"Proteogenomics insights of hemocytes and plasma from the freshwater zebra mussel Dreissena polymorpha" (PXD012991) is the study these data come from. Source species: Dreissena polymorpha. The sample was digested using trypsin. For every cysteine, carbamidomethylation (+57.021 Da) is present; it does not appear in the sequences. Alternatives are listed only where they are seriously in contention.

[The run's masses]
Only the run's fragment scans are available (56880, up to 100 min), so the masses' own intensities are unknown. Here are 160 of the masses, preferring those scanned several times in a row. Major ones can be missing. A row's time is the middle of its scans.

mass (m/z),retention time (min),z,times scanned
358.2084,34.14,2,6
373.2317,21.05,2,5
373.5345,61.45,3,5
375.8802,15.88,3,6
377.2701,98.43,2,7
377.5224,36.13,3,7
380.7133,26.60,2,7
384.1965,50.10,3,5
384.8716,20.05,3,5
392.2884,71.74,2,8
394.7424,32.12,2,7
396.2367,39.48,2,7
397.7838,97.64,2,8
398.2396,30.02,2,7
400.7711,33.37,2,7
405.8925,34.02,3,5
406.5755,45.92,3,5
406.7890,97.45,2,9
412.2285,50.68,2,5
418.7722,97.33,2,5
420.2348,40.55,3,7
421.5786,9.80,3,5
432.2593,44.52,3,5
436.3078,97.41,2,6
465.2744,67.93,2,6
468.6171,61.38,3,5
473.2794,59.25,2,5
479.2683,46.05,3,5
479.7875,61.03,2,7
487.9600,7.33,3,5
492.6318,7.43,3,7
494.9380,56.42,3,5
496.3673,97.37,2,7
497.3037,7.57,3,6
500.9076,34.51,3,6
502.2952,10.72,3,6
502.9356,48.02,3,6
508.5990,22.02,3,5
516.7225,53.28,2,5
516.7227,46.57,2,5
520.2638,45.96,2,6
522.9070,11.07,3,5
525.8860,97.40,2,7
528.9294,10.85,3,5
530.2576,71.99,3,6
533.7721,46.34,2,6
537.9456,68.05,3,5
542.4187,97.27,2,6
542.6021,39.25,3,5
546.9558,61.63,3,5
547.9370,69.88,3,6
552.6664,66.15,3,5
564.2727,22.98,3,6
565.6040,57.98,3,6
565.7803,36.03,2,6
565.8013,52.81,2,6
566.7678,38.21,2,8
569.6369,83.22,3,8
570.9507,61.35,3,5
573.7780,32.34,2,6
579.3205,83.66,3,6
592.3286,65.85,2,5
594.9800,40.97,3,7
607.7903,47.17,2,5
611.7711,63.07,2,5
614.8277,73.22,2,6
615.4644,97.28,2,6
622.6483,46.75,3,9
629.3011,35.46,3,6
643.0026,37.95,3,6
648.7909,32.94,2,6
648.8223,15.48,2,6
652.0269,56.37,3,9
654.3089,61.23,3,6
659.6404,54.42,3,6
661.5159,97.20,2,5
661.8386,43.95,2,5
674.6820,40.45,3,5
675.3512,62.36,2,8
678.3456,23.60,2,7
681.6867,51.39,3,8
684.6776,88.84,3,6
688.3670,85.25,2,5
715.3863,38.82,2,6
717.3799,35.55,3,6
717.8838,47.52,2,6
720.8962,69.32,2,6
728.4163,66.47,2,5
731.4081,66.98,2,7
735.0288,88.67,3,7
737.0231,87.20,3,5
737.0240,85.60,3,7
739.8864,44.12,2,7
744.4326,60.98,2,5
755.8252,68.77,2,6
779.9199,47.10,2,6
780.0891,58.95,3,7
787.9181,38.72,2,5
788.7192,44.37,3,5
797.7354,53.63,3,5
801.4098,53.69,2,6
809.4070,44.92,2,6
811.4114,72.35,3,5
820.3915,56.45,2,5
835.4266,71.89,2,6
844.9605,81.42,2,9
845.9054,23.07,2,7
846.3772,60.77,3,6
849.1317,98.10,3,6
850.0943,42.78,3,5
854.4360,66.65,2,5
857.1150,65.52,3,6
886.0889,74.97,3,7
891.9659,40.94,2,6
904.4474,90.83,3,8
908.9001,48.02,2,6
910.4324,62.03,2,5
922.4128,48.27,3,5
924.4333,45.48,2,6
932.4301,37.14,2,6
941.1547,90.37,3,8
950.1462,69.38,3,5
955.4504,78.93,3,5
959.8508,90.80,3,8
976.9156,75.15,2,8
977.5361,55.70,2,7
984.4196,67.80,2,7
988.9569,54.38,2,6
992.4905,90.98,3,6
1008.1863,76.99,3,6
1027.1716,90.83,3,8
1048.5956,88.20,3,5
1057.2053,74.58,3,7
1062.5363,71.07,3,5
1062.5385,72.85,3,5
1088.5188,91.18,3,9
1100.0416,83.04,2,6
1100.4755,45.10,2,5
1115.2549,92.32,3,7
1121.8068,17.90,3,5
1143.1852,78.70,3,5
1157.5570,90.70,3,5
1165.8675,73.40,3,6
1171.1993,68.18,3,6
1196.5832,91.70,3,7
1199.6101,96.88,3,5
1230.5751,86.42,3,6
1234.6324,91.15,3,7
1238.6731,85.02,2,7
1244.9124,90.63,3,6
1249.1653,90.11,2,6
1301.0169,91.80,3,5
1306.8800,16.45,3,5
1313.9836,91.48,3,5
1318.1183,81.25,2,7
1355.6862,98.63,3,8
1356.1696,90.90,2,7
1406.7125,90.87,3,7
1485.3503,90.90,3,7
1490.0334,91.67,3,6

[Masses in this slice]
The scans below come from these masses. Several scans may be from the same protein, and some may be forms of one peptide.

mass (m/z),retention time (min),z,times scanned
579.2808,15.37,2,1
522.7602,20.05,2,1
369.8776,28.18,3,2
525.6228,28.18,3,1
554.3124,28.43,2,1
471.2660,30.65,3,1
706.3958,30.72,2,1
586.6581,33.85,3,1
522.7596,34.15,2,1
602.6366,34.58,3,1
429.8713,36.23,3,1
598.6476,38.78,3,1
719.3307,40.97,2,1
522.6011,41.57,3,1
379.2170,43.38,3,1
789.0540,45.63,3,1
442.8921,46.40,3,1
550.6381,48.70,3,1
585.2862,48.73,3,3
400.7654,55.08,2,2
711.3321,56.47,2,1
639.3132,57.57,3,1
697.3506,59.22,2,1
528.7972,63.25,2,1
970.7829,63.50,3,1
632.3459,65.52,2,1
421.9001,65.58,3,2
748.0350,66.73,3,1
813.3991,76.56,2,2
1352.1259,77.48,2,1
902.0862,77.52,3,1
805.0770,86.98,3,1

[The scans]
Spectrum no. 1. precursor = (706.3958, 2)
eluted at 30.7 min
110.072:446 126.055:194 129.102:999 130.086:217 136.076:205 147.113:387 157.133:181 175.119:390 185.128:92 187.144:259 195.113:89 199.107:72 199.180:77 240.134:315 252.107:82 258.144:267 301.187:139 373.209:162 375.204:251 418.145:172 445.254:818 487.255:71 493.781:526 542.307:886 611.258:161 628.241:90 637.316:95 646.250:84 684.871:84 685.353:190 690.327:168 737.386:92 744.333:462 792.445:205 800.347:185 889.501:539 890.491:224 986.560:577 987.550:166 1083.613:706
Ranking:
1. LSGAPPPPVHAVNR (probable)
Protein: Solute carrier family 23 member 2 (DPMN_062371, A0A9D4C9S1)
Fragment annotation: 110.07 is imm(H); 175.12 is y1; 195.11 is internal-PP; 240.13 is b3-H2O; 258.14 is b3; 445.25 is y8++; 493.78 is y9++; 542.31 is y10++; 792.45 is y7; 889.50 is y8; 986.56 is y9; 1083.61 is y10

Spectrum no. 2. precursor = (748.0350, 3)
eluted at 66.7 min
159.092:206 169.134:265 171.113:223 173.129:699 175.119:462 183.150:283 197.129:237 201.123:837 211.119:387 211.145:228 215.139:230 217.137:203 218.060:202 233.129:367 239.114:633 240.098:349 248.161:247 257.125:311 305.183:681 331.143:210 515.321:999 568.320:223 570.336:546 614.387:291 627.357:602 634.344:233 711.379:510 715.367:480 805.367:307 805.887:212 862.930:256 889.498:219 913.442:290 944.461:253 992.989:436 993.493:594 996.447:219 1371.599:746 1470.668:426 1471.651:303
Ranking:
1. QQPYDAYDRVEFDVPIGTK at M+1 (probable)
Protein: Complex I-49kD (DPMN_058193, A0A9D4C1B5)
Fragment annotation: 201.12 is y4-NH3++; 239.11 is b2-H2O; 240.10 is b2-NH3; 248.16 is y2; 257.13 is b2; 305.18 is y3; 515.32 is y5; 614.39 is y6; 862.93 is y15++; 944.46 is y16++; 992.99 is y17++; 993.49 is y17++ iso1

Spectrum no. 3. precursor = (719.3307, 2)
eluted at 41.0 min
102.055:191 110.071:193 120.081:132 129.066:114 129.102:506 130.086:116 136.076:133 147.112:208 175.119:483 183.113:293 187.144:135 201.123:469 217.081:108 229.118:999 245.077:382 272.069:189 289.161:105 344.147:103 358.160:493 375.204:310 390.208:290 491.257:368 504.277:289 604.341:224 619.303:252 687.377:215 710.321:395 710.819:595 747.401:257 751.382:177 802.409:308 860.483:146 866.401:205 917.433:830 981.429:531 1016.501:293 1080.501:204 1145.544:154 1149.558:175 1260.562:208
Ranking:
1. IDEVDDM[+15.9949]LTTNR (secure)
Protein: Complex I-49kD (DPMN_058193, A0A9D4C1B5)
Fragment annotation: 102.06 is imm(E); 175.12 is y1; 201.12 is a2; 217.08 is internal-DE-CO; 229.12 is b2; 245.08 is internal-DE; 289.16 is y2; 344.15 is internal-DEV; 358.16 is b3; 390.21 is y3; 491.26 is y4; 604.34 is y5; 687.38 is y6-CH4SO; 710.32 is prec-H2O++; 710.82 is prec-NH3++; 751.38 is y6; 802.41 is y7-CH4SO; 866.40 is y7; 917.43 is y8-CH4SO; 981.43 is y8; 1016.50 is y9-CH4SO; 1080.50 is y9; 1145.54 is y10-CH4SO; 1260.56 is y11-CH4SO

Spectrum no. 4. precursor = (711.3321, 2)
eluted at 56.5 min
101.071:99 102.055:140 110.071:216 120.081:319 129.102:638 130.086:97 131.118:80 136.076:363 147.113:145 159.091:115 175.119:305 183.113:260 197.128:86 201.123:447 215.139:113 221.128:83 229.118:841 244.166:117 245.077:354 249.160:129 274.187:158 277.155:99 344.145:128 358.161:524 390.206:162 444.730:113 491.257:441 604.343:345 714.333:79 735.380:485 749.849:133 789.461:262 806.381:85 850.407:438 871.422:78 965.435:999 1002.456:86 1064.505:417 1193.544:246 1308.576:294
Against scan 3, this peptide measures about 16.00 Da lighter. Shared peaks include that scan's b2, b3, y1, y3, y4 and y5. Shifted by that mass: that scan's y6 to 735.38, y7 to 850.41, y8 to 965.44, y9 to 1064.51.
Ranking:
1. IDEVDDMLTTNR (secure)
Protein: Complex I-49kD (DPMN_058193, A0A9D4C1B5)
Fragment annotation: 102.06 is imm(E); 175.12 is y1; 197.13 is internal-LT-H2O; 201.12 is a2; 215.14 is internal-LT; 229.12 is b2; 245.08 is internal-DE; 344.15 is internal-DEV; 358.16 is b3; 390.21 is y3; 491.26 is y4; 604.34 is y5; 735.38 is y6; 850.41 is y7; 965.44 is y8; 1064.51 is y9; 1193.54 is y10; 1308.58 is y11

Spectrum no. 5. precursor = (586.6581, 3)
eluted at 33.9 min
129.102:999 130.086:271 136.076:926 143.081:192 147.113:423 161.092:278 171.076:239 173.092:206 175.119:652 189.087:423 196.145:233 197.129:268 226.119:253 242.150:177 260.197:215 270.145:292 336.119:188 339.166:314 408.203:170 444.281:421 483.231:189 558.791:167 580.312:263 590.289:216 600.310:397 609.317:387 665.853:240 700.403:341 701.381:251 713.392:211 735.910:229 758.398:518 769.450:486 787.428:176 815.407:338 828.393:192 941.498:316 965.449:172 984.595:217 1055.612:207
Ranking:
1. STVATATAASKPVEPSIK (probable)
Protein: ABC1 atypical kinase-like domain-containing protein (DPMN_071552, A0A9D3Z4V8)
Fragment annotation: 129.10 is y1-H2O; 130.09 is y1-NH3; 147.11 is y1; 161.09 is a2; 171.08 is b2-H2O; 189.09 is b2; 260.20 is y2; 270.15 is b3-H2O; 444.28 is y4; 700.40 is y14++; 735.91 is y15++; 769.45 is y7; 1055.61 is y10

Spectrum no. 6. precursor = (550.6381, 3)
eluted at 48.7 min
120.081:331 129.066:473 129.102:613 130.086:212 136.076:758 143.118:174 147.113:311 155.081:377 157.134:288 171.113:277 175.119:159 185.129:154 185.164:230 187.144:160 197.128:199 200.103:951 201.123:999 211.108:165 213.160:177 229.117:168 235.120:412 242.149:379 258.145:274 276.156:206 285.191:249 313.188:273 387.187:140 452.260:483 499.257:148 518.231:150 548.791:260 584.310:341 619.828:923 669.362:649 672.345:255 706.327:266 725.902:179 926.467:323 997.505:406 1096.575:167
Ranking:
1. GAALVAAVAHRVEEEK (secure)
Protein: Phosphotransferase (DPMN_066706, A0A9D3YYE7)
Fragment annotation: 129.07 is b2; 129.10 is y1-H2O; 130.09 is y1-NH3; 143.12 is internal-VA-CO; 147.11 is y1; 157.13 is internal-AL-CO; 171.11 is internal-VA; 185.13 is internal-AL; 185.16 is internal-LV-CO; 200.10 is b3; 201.12 is internal-VE-CO; 211.11 is internal-VE-H2O; 213.16 is internal-LV; 229.12 is internal-VE; 242.15 is internal-VAA; 258.15 is y2-H2O; 276.16 is y2; 285.19 is a4; 313.19 is b4; 387.19 is y3-H2O; 499.26 is y8++; 548.79 is y9++; 584.31 is y10++; 619.83 is y11++; 669.36 is y12++; 725.90 is y13++; 926.47 is y7; 997.51 is y8; 1096.58 is y9

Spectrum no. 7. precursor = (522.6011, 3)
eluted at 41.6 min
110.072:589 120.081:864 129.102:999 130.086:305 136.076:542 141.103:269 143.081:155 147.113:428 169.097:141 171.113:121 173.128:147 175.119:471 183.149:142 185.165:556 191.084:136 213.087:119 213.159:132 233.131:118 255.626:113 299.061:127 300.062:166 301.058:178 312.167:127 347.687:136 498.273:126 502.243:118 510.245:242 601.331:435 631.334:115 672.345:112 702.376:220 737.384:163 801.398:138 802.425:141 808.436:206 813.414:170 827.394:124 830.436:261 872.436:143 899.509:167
Ranking:
1. APGFAHLAALDHM[+15.9949]AK (probable)
Protein: Complex I-49kD (DPMN_058193, A0A9D4C1B5)
Fragment annotation: 110.07 is imm(H); 120.08 is imm(F); 129.10 is y1-H2O; 130.09 is y1-NH3; 141.10 is a2; 147.11 is y1; 169.10 is b2; 347.69 is b7++; 502.24 is y4; 510.25 is internal-PGFAH; 801.40 is y7; 808.44 is y8-CH4SO; 872.44 is y8

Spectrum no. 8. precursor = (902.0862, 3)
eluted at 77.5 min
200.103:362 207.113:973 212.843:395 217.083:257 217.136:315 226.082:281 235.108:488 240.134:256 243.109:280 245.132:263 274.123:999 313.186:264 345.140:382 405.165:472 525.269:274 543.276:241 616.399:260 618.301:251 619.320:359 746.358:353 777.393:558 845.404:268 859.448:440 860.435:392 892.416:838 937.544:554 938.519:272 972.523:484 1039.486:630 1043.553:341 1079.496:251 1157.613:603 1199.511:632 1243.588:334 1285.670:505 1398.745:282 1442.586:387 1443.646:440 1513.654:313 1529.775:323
Ranking:
1. AYSEQLSVAQLANECFDSANQMVK at M+1 (probable)
Protein: Tubulin alpha chain (DPMN_057971, A0A9D4HCW2)
Fragment annotation: 207.11 is a2; 235.11 is b2; 313.19 is internal-AQL; 345.14 is internal-SEQ; 619.32 is y5; 777.39 is y7; 892.42 is y8; 1039.49 is y9; 1199.51 is y10; 1442.59 is y12; 1513.65 is y13

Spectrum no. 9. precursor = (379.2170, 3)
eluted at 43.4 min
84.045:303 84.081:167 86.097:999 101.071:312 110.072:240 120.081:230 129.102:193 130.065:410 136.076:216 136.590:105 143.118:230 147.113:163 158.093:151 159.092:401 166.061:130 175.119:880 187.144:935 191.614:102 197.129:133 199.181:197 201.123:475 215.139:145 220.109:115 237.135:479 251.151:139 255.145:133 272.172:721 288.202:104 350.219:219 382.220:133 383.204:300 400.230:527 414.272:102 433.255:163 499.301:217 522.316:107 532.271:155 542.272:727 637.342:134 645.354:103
Ranking:
1. VHLTWVQPR (secure)
Protein: 26S proteasome non-ATPase regulatory subunit 13 (DPMN_040898, A0A9D4CXK3)
Fragment annotation: 84.05 is imm(Q-NH3); 86.10 is imm(L/I); 101.07 is imm(Q); 110.07 is imm(H); 136.59 is y2++; 158.09 is y1-NH3; 159.09 is imm(W); 175.12 is y1; 187.14 is internal-LT-CO; 197.13 is internal-LT-H2O; 215.14 is internal-LT; 237.14 is b2; 251.15 is internal-HL; 255.15 is y2-NH3; 272.17 is y2; 350.22 is b3; 382.22 is y3-H2O; 383.20 is y3-NH3; 400.23 is y3; 433.26 is b4-H2O; 499.30 is y4; 637.34 is b5

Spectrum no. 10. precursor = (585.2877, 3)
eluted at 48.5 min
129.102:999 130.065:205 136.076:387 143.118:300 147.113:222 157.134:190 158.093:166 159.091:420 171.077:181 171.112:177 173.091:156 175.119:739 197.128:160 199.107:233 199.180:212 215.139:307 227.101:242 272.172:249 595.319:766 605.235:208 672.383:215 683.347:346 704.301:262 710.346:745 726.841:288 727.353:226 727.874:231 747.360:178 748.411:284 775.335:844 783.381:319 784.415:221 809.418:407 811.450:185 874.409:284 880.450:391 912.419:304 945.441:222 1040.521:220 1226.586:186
Ranking:
1. M[+15.9949]GREDVAVAVDGSLYR (secure)
Protein: Phosphotransferase (DPMN_066706, A0A9D3YYE7)
Fragment annotation: 136.08 is imm(Y); 143.12 is internal-VA-CO; 158.09 is y1-NH3; 171.11 is internal-VA; 175.12 is y1; 595.32 is y5; 605.24 is b5; 704.30 is b6; 710.35 is y6; 775.34 is b7; 809.42 is y7; 874.41 is b8; 880.45 is y8; 945.44 is b9
Another precursor seems to contribute: STLPEADKEYNSIMR (3+, m/z 585.29): 783.38 is y6; 912.42 is y7; 1040.52 is y8; 1226.59 is y10

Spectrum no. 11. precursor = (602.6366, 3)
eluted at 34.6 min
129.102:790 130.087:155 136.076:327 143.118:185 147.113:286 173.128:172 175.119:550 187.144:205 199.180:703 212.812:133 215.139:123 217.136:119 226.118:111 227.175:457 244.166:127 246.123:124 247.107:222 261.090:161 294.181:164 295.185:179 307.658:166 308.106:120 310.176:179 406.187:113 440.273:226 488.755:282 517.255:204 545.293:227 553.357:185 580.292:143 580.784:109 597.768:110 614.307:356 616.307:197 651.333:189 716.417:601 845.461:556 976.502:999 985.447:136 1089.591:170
Ranking: unassigned

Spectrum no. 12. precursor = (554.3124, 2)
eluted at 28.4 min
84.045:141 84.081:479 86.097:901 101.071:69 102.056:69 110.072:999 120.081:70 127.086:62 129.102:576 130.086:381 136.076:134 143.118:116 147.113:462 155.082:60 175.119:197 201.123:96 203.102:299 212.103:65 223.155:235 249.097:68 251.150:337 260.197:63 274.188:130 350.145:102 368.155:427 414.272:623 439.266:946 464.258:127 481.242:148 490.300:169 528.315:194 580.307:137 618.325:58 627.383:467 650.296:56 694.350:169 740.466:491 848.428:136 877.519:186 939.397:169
Ranking:
1. TEHLVNPGIK (secure)
Protein: Phosphotransferase (DPMN_066706, A0A9D3YYE7)
Fragment annotation: 84.05 is imm(E-H2O); 84.08 is imm(K-NH3); 86.10 is imm(L/I); 102.06 is imm(E); 110.07 is imm(H); 127.09 is internal-PG-CO; 129.10 is y1-H2O; 130.09 is y1-NH3; 147.11 is y1; 155.08 is internal-PG; 203.10 is a2; 212.10 is internal-NP; 223.16 is internal-HL-CO; 251.15 is internal-HL; 260.20 is y2; 350.15 is b3-H2O; 368.16 is b3; 414.27 is y4; 439.27 is y8++; 481.24 is b4; 528.32 is y5; 580.31 is b5; 627.38 is y6; 694.35 is b6; 740.47 is y7; 848.43 is b8; 877.52 is y8

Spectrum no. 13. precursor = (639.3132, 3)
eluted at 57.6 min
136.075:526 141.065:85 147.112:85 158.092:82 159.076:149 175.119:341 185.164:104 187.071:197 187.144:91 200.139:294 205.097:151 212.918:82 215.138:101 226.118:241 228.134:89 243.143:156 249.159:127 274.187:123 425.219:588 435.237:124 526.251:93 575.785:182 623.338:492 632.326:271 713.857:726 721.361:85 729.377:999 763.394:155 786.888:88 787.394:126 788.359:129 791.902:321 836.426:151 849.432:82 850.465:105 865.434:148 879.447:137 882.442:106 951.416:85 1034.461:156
Ranking:
1. GEFGVYLVSDGSNRPYR (secure)
Protein: Complex I-49kD (DPMN_058193, A0A9D4C1B5)
Fragment annotation: 136.08 is imm(Y); 158.09 is y1-NH3; 159.08 is a2; 175.12 is y1; 187.07 is b2; 205.10 is internal-FG; 425.22 is y7++; 435.24 is y3; 526.25 is y9++; 575.79 is y10++; 632.33 is y11++; 713.86 is y12++; 763.39 is y13++; 791.90 is y14++; 849.43 is y7; 1034.46 is y9-NH3

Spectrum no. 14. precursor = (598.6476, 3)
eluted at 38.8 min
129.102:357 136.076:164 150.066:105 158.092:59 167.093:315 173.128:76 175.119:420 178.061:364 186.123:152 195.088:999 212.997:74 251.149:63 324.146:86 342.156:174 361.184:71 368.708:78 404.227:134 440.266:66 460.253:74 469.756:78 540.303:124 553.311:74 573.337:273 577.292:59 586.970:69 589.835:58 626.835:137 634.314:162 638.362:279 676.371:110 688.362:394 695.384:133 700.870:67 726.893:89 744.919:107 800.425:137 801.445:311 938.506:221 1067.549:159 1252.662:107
Ranking:
1. GHFTVGKEHIDLVADR (secure)
Protein: Tubulin alpha chain (DPMN_057971, A0A9D4HCW2)
Fragment annotation: 158.09 is y1-NH3; 167.09 is a2; 175.12 is y1; 186.12 is internal-GK; 195.09 is b2; 251.15 is internal-HI; 324.15 is b3-H2O; 342.16 is b3; 361.18 is y3; 460.25 is y4; 469.76 is y8++; 573.34 is y5; 626.84 is y11++; 676.37 is y12++; 688.36 is y6; 726.89 is y13++; 800.43 is y14++; 801.45 is y7; 938.51 is y8; 1067.55 is y9; 1252.66 is y11

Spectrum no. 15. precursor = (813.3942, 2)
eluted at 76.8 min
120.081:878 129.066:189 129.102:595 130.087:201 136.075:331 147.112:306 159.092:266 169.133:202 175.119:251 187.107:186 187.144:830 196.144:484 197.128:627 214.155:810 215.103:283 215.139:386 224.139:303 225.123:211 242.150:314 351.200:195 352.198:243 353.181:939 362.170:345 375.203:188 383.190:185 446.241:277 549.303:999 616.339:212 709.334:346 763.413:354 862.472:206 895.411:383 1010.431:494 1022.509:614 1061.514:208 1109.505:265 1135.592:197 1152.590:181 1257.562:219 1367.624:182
Ranking:
1. QIQFVDWCPTGFK (secure)
Protein: Tubulin alpha chain (DPMN_057971, A0A9D4HCW2)
Fragment annotation: 120.08 is imm(F); 129.10 is y1-H2O; 130.09 is y1-NH3; 147.11 is y1; 159.09 is imm(W); 187.11 is internal-VD-CO; 214.16 is a2; 215.10 is internal-VD; 224.14 is b2-H2O; 225.12 is b2-NH3; 242.15 is b2; 351.20 is y3; 352.20 is b3-H2O; 353.18 is b3-NH3; 362.17 is internal-FVD; 375.20 is internal-QFV; 549.30 is y5; 616.34 is b5; 709.33 is y6; 895.41 is y7; 1010.43 is y8; 1109.51 is y9; 1257.56 is b10-H2O; 1367.62 is y11-NH3

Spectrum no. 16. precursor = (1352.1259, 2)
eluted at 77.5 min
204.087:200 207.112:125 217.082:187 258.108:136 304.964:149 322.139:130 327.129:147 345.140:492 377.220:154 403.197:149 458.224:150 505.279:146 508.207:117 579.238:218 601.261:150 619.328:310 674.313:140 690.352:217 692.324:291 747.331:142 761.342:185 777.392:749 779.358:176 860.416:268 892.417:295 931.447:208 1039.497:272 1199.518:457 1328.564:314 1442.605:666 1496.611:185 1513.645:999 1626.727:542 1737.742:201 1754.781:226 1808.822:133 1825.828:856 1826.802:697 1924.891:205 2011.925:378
Ranking:
1. AYSEQLSVAQLANECFDSANQMVK (secure)
Protein: Tubulin alpha chain (DPMN_057971, A0A9D4HCW2)
Fragment annotation: 207.11 is a2; 217.08 is internal-SE; 258.11 is internal-EQ; 322.14 is b3; 327.13 is internal-SEQ-H2O; 345.14 is internal-SEQ; 377.22 is y3; 458.22 is internal-SEQL; 505.28 is y4; 508.21 is internal-YSEQ; 579.24 is b5; 619.33 is y5; 674.31 is b6-H2O; 690.35 is y6; 692.32 is b6; 761.34 is b7-H2O; 777.39 is y7; 779.36 is b7; 860.42 is b8-H2O; 892.42 is y8; 931.45 is b9-H2O; 1039.50 is y9; 1199.52 is y10; 1328.56 is y11; 1442.61 is y12; 1496.61 is y13-NH3; 1513.65 is y13; 1626.73 is y14; 1737.74 is y15-NH3; 1754.78 is y15; 1825.83 is y16; 1924.89 is y17; 2011.93 is y18

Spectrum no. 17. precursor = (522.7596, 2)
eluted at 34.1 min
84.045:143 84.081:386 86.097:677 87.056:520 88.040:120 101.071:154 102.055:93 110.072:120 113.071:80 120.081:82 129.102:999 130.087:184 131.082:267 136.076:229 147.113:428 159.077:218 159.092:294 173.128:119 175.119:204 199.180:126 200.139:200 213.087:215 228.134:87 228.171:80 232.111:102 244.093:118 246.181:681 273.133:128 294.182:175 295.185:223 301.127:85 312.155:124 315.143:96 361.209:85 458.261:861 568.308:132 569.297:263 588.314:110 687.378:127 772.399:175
Ranking:
1. ASNWQPDVK (secure)
Protein: Complex I-49kD (DPMN_058193, A0A9D4C1B5)
Fragment annotation: 84.05 is imm(Q-NH3); 84.08 is imm(K-NH3); 87.06 is imm(N); 88.04 is imm(D); 101.07 is imm(Q); 129.10 is y1-H2O; 130.09 is y1-NH3; 131.08 is a2; 147.11 is y1; 159.08 is b2; 159.09 is imm(W); 228.17 is y2-H2O; 246.18 is y2; 312.16 is internal-PDV; 361.21 is y3; 458.26 is y4; 568.31 is y5-H2O; 569.30 is y5-NH3; 772.40 is y6

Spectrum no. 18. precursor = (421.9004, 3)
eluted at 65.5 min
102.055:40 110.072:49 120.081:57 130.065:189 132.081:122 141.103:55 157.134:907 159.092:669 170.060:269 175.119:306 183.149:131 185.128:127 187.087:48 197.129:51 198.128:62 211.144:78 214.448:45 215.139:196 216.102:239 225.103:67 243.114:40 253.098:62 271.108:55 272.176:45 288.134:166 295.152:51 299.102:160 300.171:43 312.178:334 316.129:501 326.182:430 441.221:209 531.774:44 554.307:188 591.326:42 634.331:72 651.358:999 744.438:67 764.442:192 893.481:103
Ranking:
1. ALWEIPLEHR (secure)
Protein: Complex I-49kD (DPMN_058193, A0A9D4C1B5)
Fragment annotation: 102.06 is imm(E); 110.07 is imm(H); 157.13 is a2; 159.09 is imm(W); 175.12 is y1; 183.15 is internal-IP-CO; 185.13 is b2; 211.14 is internal-IP; 272.18 is internal-LW-CO; 288.13 is internal-WE-CO; 295.15 is y2-NH3; 300.17 is internal-LW; 312.18 is y2; 316.13 is internal-WE; 326.18 is y5++; 441.22 is y3; 531.77 is y8-NH3++; 554.31 is y4; 634.33 is y5-NH3; 651.36 is y5; 764.44 is y6; 893.48 is y7

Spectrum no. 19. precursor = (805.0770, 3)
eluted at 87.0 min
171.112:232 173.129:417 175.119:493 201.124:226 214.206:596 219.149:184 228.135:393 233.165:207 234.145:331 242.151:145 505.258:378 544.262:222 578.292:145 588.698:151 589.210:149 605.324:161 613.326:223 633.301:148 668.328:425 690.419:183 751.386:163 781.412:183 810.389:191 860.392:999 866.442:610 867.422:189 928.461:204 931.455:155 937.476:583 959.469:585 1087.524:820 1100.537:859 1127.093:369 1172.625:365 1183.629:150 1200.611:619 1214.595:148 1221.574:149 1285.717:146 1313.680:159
Ranking:
1. STDRDWVVQLLYAFNSGNISK (probable)
Protein: 26S proteasome non-ATPase regulatory subunit 13 (DPMN_040898, A0A9D4CXK3)
Fragment annotation: 173.13 is internal-IS-CO; 201.12 is internal-IS; 228.14 is internal-VQ; 234.15 is y2; 242.15 is internal-QL; 544.26 is b9++; 605.32 is y6; 860.39 is b7; 866.44 is y8; 937.48 is y9; 959.47 is b8; 1087.52 is b9; 1100.54 is y10; 1200.61 is b10; 1313.68 is b11

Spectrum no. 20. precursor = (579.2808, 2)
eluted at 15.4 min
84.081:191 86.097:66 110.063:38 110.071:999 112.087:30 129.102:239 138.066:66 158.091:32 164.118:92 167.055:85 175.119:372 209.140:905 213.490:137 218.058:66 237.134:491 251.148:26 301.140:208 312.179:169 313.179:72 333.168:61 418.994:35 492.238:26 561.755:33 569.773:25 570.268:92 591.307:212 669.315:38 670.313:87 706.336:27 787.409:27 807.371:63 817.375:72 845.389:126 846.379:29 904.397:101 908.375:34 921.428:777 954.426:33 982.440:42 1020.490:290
Ranking:
1. HVNTDVTSER (secure)
Protein: Solute carrier family 23 member 2 (DPMN_062371, A0A9D4C9S1)
Fragment annotation: 110.07 is imm(H); 112.09 is imm(R-NH3); 158.09 is y1-NH3; 175.12 is y1; 209.14 is a2; 237.13 is b2; 333.17 is b3-H2O; 492.24 is y4; 570.27 is prec-H2O++; 591.31 is y5; 706.34 is y6; 807.37 is y7; 904.40 is y8-NH3; 921.43 is y8; 1020.49 is y9

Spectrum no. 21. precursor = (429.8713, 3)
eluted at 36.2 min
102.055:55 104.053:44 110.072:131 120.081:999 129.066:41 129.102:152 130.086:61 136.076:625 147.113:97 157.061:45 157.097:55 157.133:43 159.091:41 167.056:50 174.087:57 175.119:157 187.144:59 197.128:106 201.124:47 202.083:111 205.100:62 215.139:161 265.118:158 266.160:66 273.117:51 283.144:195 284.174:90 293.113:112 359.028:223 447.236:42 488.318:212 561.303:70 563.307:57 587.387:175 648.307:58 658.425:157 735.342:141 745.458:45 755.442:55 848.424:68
Ranking:
1. FYELSSNYHK (secure)
Protein: 26S proteasome non-ATPase regulatory subunit 13 (DPMN_040898, A0A9D4CXK3)
Fragment annotation: 102.06 is imm(E); 110.07 is imm(H); 120.08 is imm(F); 129.10 is y1-H2O; 130.09 is y1-NH3; 136.08 is imm(Y); 147.11 is y1; 174.09 is internal-SN-CO; 201.12 is internal-LS; 202.08 is internal-SN; 265.12 is internal-YE-CO; 266.16 is y2-H2O; 283.14 is a2; 284.17 is y2; 293.11 is internal-YE; 447.24 is y3; 648.31 is y5; 735.34 is y6; 848.42 is y7

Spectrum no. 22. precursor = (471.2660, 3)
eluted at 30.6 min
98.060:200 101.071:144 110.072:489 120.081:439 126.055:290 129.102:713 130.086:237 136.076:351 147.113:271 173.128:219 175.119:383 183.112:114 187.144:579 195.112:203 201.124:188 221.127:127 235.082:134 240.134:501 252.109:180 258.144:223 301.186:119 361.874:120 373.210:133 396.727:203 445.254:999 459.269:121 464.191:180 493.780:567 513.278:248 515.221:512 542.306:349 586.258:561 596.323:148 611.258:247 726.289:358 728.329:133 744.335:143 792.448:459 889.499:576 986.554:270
The same neutral mass as scan 1, at another charge and at about the same time. Shared peaks include that scan's b3, y1, y7, y8, y8++, y9, y9++ and y10++.
Ranking:
1. LSGAPPPPVHAVNR (secure)
Protein: Solute carrier family 23 member 2 (DPMN_062371, A0A9D4C9S1)
Fragment annotation: 110.07 is imm(H); 173.13 is a2; 175.12 is y1; 183.11 is b2-H2O; 195.11 is internal-PP; 201.12 is b2; 240.13 is b3-H2O; 258.14 is b3; 396.73 is y7++; 445.25 is y8++; 459.27 is y4; 493.78 is y9++; 542.31 is y10++; 596.32 is y5; 792.45 is y7; 889.50 is y8; 986.55 is y9

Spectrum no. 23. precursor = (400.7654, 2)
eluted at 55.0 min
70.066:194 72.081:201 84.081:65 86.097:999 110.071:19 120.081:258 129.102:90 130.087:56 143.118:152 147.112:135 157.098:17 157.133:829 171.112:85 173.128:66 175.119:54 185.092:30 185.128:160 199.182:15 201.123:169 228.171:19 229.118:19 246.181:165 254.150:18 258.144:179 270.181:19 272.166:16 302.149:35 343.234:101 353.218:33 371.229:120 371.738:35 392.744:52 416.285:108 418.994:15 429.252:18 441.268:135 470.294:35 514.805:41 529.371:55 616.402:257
Ranking:
1. ALSLGLVK (secure)
Protein: 26S proteasome non-ATPase regulatory subunit 13 (DPMN_040898, A0A9D4CXK3)
Fragment annotation: 72.08 is imm(V); 84.08 is imm(K-NH3); 86.10 is imm(L/I); 129.10 is y1-H2O; 130.09 is y1-NH3; 143.12 is internal-LG-CO; 147.11 is y1; 157.13 is a2; 171.11 is internal-LG; 173.13 is internal-LS-CO; 185.13 is b2; 201.12 is internal-LS; 228.17 is y2-H2O; 246.18 is y2; 254.15 is b3-H2O; 258.14 is internal-SLG; 270.18 is internal-GLV; 371.23 is internal-LSLG; 416.29 is y4; 529.37 is y5; 616.40 is y6

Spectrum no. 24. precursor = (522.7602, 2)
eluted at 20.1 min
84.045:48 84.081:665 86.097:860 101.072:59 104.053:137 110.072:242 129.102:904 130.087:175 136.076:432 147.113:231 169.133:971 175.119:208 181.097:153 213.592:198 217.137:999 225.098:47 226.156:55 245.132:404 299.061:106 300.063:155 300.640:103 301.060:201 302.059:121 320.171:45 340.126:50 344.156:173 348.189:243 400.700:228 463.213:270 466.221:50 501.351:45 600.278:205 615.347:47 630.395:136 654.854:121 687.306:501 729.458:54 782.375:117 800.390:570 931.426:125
Ranking:
1. LMLSHDGSGK (secure)
Protein: Phosphotransferase (DPMN_066706, A0A9D3YYE7)
Fragment annotation: 84.08 is imm(K-NH3); 86.10 is imm(L/I); 104.05 is imm(M); 110.07 is imm(H); 129.10 is y1-H2O; 130.09 is y1-NH3; 147.11 is y1; 217.14 is a2; 225.10 is internal-SH; 245.13 is b2; 300.64 is y6++; 340.13 is internal-SHD; 344.16 is y7++; 348.19 is y4; 400.70 is y8++; 463.21 is y5; 466.22 is y9++; 600.28 is y6; 687.31 is y7; 782.38 is y8-H2O; 800.39 is y8; 931.43 is y9

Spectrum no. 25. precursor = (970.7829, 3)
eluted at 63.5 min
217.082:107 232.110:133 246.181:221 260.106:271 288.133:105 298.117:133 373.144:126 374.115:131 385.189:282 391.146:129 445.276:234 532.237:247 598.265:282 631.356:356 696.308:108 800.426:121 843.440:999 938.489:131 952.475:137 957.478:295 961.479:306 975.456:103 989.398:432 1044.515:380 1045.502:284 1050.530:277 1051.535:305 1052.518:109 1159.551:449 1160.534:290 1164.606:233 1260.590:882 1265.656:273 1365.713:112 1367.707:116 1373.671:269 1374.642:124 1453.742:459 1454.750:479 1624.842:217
Ranking:
1. QMMTQEKEPGFTEITDSNPDWQAVK (probable)
Protein: SAM-dependent MTase RsmB/NOP-type domain-containing protein (DPMN_175301, A0A9D4IH51)
Fragment annotation: 217.08 is internal-TD; 232.11 is a2; 246.18 is y2; 260.11 is b2; 374.12 is b3-NH3; 391.15 is b3; 445.28 is y4; 532.24 is internal-PGFTE; 598.27 is internal-PDWQA; 631.36 is y5; 696.31 is b12-NH3++; 843.44 is y7; 957.48 is y8; 989.40 is b8-NH3; 1044.52 is y9; 1159.55 is y10; 1260.59 is y11; 1373.67 is y12

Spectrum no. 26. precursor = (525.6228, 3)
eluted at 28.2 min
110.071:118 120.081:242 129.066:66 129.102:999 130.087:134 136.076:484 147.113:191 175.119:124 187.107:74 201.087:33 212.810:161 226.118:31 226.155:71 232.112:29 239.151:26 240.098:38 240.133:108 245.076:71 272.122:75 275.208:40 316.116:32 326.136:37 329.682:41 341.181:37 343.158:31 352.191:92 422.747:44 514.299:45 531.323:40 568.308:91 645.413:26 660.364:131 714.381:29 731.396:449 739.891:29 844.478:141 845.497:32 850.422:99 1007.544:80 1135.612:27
Ranking:
1. PKDVGAYLAEQQKK (secure)
Protein: 26S proteasome non-ATPase regulatory subunit 13 (DPMN_040898, A0A9D4CXK3)
Fragment annotation: 129.07 is internal-GA; 129.10 is y1-H2O; 130.09 is y1-NH3; 136.08 is imm(Y); 147.11 is y1; 201.09 is internal-AE; 226.16 is b2; 240.13 is b5-H2O++; 272.12 is internal-DVG; 275.21 is y2; 341.18 is b3; 343.16 is internal-DVGA; 422.75 is y7++; 514.30 is y4-NH3; 531.32 is y4; 568.31 is b6; 660.36 is y5; 714.38 is y6-NH3; 731.40 is y6; 844.48 is y7; 1007.54 is y8; 1135.61 is y10

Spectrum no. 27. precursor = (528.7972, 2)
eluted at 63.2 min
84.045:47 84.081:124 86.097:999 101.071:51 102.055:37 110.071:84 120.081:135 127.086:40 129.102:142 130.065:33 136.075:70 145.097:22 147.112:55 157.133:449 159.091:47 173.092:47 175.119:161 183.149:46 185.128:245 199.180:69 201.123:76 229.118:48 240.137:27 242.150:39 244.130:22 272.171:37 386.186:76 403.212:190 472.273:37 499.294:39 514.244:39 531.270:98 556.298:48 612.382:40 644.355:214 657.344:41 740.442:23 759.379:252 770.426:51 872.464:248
Ranking:
1. ALLDIQPMR (secure)
Protein: Uncharacterized protein (DPMN_105037, A0A9D4HGB3)
Fragment annotation: 84.05 is imm(Q-NH3); 86.10 is imm(L/I); 101.07 is imm(Q); 157.13 is a2; 175.12 is y1; 185.13 is b2; 201.12 is internal-LD-CO; 229.12 is internal-LD; 242.15 is internal-IQ; 386.19 is y3-NH3; 403.21 is y3; 514.24 is y4-NH3; 531.27 is y4; 644.36 is y5; 759.38 is y6; 872.46 is y7

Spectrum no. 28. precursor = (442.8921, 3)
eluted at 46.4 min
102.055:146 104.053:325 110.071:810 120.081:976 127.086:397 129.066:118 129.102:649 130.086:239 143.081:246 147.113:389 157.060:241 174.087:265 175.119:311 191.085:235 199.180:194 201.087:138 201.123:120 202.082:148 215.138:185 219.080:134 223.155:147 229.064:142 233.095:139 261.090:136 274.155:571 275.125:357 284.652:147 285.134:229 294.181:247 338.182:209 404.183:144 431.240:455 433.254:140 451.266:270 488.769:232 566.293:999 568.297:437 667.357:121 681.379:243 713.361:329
Ranking:
1. NSMEALIHHFK (secure)
Protein: Complex I-49kD (DPMN_058193, A0A9D4C1B5)
Fragment annotation: 102.06 is imm(E); 104.05 is imm(M); 110.07 is imm(H); 120.08 is imm(F); 129.10 is y1-H2O; 130.09 is y1-NH3; 147.11 is y1; 174.09 is a2; 191.09 is internal-SM-CO; 201.09 is internal-EA; 202.08 is b2; 219.08 is internal-SM; 233.10 is internal-ME-CO; 261.09 is internal-ME; 275.13 is internal-HH; 284.65 is y4++; 285.13 is internal-HF; 294.18 is y2; 431.24 is y3; 433.25 is y7++; 488.77 is y8-H2O++; 568.30 is y4; 681.38 is y5

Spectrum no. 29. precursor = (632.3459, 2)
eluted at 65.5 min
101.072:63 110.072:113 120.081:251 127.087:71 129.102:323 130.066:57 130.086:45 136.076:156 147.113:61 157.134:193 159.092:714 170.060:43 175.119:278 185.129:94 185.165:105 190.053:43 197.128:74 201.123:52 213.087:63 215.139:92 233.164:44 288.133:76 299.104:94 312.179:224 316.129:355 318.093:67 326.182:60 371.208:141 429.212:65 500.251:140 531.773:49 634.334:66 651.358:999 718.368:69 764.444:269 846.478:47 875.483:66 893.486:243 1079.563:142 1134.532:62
The same neutral mass as scan 18, at another charge and at about the same time. The peaks in common include that scan's b2, y1, y2, y5, y5++, y6 and y7.
Ranking:
1. ALWEIPLEHR (secure)
Protein: Complex I-49kD (DPMN_058193, A0A9D4C1B5)
Fragment annotation: 110.07 is imm(H); 157.13 is a2; 159.09 is imm(W); 175.12 is y1; 185.13 is b2; 288.13 is internal-WE-CO; 312.18 is y2; 316.13 is internal-WE; 326.18 is y5++; 371.21 is b3; 429.21 is internal-LWE; 500.25 is b4; 531.77 is y8-NH3++; 634.33 is y5-NH3; 651.36 is y5; 764.44 is y6; 875.48 is y7-H2O; 893.49 is y7; 1079.56 is y8

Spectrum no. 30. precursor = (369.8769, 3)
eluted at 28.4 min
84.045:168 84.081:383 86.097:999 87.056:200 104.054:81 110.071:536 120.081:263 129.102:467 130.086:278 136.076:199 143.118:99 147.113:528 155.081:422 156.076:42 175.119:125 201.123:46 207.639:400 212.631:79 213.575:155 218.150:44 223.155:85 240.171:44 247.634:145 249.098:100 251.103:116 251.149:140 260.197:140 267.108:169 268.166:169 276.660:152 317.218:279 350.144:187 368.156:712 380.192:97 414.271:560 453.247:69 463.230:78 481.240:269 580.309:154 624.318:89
Same neutral mass as scan 12, at another charge and at about the same time. Shared peaks include that scan's b3, b4, b5, y1, y2 and y4.
Ranking:
1. TEHLVNPGIK (secure)
Protein: Phosphotransferase (DPMN_066706, A0A9D3YYE7)
Fragment annotation: 84.05 is imm(E-H2O); 84.08 is imm(K-NH3); 86.10 is imm(L/I); 87.06 is imm(N); 110.07 is imm(H); 129.10 is y1-H2O; 130.09 is y1-NH3; 147.11 is y1; 155.08 is internal-PG; 207.64 is y4++; 223.16 is internal-HL-CO; 249.10 is internal-EH-H2O; 251.15 is internal-HL; 260.20 is y2; 267.11 is internal-EH; 268.17 is internal-PGI; 317.22 is y3; 350.14 is b3-H2O; 368.16 is b3; 380.19 is internal-EHL; 414.27 is y4; 453.25 is a4; 463.23 is b4-H2O; 481.24 is b4; 580.31 is b5

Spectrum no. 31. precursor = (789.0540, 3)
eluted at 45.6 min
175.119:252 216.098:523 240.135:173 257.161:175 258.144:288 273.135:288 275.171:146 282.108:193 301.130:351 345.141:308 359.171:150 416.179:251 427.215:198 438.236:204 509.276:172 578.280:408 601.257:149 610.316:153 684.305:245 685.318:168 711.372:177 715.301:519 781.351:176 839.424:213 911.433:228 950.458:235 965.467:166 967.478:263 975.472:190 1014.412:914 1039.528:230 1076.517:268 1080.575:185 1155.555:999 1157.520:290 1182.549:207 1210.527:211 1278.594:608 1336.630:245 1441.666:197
Ranking:
1. TNEALHDFNDKLQQTTAYQK (secure)
Protein: Tumor protein D54 (DPMN_069809, A0A9D3Z1V7)
Fragment annotation: 216.10 is b2; 257.16 is y2-H2O; 258.14 is y2-NH3; 275.17 is y2; 345.14 is b3; 416.18 is b4; 438.24 is y3; 509.28 is y4; 610.32 is y5; 711.37 is y6; 781.35 is b7; 839.42 is y7; 950.46 is y8-NH3; 967.48 is y8; 975.47 is y16++; 1080.58 is y9

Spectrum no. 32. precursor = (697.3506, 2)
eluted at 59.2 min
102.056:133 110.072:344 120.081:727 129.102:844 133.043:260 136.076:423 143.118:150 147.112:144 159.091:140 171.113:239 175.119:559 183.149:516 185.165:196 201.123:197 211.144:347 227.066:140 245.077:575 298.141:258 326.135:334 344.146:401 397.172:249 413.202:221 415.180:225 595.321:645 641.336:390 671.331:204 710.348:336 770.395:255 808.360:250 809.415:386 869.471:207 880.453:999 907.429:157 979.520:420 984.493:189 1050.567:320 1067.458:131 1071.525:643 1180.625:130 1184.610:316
Against scan 10, this peptide measures about 360.15 Da lighter. Shared peaks include scan 10's y1, y5, y6, y7 and y8. Moved by the same mass: that scan's b5 to 245.08 (b2 here), b6 to 344.15 (b3 here), b7 to 415.18 (b4 here).
Ranking:
1. EDVAVAVDGSLYR (secure)
Protein: Phosphotransferase (DPMN_066706, A0A9D3YYE7)
Fragment annotation: 102.06 is a1; 136.08 is imm(Y); 143.12 is internal-VA-CO; 171.11 is internal-VA; 175.12 is y1; 201.12 is internal-SL; 227.07 is b2-H2O; 245.08 is b2; 326.14 is b3-H2O; 344.15 is b3; 397.17 is b4-H2O; 415.18 is b4; 595.32 is y5; 710.35 is y6; 809.42 is y7; 880.45 is y8; 979.52 is y9; 1050.57 is y10

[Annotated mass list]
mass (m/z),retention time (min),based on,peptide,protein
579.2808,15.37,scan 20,HVNTDVTSER,Solute carrier family 23 member 2 (A0A9D4C9S1)
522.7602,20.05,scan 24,LMLSHDGSGK,Phosphotransferase (A0A9D3YYE7)
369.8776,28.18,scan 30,TEHLVNPGIK,Phosphotransferase (A0A9D3YYE7)
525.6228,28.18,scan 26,PKDVGAYLAEQQKK,26S proteasome non-ATPase regulatory subunit 13 (A0A9D4CXK3)
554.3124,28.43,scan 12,TEHLVNPGIK,Phosphotransferase (A0A9D3YYE7)
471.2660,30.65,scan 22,LSGAPPPPVHAVNR,Solute carrier family 23 member 2 (A0A9D4C9S1)
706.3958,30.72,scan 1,LSGAPPPPVHAVNR,Solute carrier family 23 member 2 (A0A9D4C9S1)
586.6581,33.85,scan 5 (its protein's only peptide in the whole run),STVATATAASKPVEPSIK,ABC1 atypical kinase-like domain-containing protein (A0A9D3Z4V8) (rests on one peptide)
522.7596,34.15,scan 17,ASNWQPDVK,Complex I-49kD (A0A9D4C1B5)
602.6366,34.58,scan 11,unlabelled,-
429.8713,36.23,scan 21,FYELSSNYHK,26S proteasome non-ATPase regulatory subunit 13 (A0A9D4CXK3)
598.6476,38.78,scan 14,GHFTVGKEHIDLVADR,Tubulin alpha chain (A0A9D4HCW2)
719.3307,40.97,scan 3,IDEVDDM[+15.9949]LTTNR,Complex I-49kD (A0A9D4C1B5)
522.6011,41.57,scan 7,APGFAHLAALDHM[+15.9949]AK,Complex I-49kD (A0A9D4C1B5)
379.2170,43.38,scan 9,VHLTWVQPR,26S proteasome non-ATPase regulatory subunit 13 (A0A9D4CXK3)
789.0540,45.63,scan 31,TNEALHDFNDKLQQTTAYQK,Tumor protein D54 (A0A9D3Z1V7)
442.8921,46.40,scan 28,NSMEALIHHFK,Complex I-49kD (A0A9D4C1B5)
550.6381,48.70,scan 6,GAALVAAVAHRVEEEK,Phosphotransferase (A0A9D3YYE7)
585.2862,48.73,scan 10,M[+15.9949]GREDVAVAVDGSLYR,Phosphotransferase (A0A9D3YYE7)
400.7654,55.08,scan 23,ALSLGLVK,26S proteasome non-ATPase regulatory subunit 13 (A0A9D4CXK3)
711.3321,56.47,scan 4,IDEVDDMLTTNR,Complex I-49kD (A0A9D4C1B5)
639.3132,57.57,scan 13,GEFGVYLVSDGSNRPYR,Complex I-49kD (A0A9D4C1B5)
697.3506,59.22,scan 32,EDVAVAVDGSLYR,Phosphotransferase (A0A9D3YYE7)
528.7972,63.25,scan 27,ALLDIQPMR,Uncharacterized protein (A0A9D4HGB3)
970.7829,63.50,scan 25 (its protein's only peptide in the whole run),QMMTQEKEPGFTEITDSNPDWQAVK,SAM-dependent MTase RsmB/NOP-type domain-containing protein (A0A9D4IH51) (rests on one peptide)
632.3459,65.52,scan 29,ALWEIPLEHR,Complex I-49kD (A0A9D4C1B5)
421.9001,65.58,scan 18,ALWEIPLEHR,Complex I-49kD (A0A9D4C1B5)
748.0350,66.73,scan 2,QQPYDAYDRVEFDVPIGTK at M+1,Complex I-49kD (A0A9D4C1B5)
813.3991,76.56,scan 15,QIQFVDWCPTGFK,Tubulin alpha chain (A0A9D4HCW2)
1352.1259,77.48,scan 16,AYSEQLSVAQLANECFDSANQMVK,Tubulin alpha chain (A0A9D4HCW2)
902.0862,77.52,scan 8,AYSEQLSVAQLANECFDSANQMVK at M+1,Tubulin alpha chain (A0A9D4HCW2)
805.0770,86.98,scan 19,STDRDWVVQLLYAFNSGNISK,26S proteasome non-ATPase regulatory subunit 13 (A0A9D4CXK3)

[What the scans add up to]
- Scans 1, 20 and 22: 2 peptides of Solute carrier family 23 member 2 (DPMN_062371, A0A9D4C9S1). These scans cover residues 30-39 and 366-379 of its 638 residues.
- Scans 2, 3, 4, 7, 13, 17, 18, 28 and 29: 7 peptides of Complex I-49kD (DPMN_058193, A0A9D4C1B5). These scans cover residues 37-45, 63-72, 259-270, 309-327, 377-387, 409-425 and 430-444 of its 467 residues.
- Scans 6, 10, 12, 24, 30 and 32: 5 peptides of Phosphotransferase (DPMN_066706, A0A9D3YYE7). These scans cover residues 1-16, 29-38 and 41-66 of its 84 residues.
- Scans 8, 14, 15 and 16: 3 peptides of Tubulin alpha chain (DPMN_057971, A0A9D4HCW2). These scans cover residues 107-122, 282-305 and 341-353 of its 453 residues.
- Scans 9, 19, 21, 23 and 26: 5 peptides of 26S proteasome non-ATPase regulatory subunit 13 (DPMN_040898, A0A9D4CXK3). These scans cover residues 2-15, 157-166, 229-249, 316-323 and 333-341 of its 378 residues.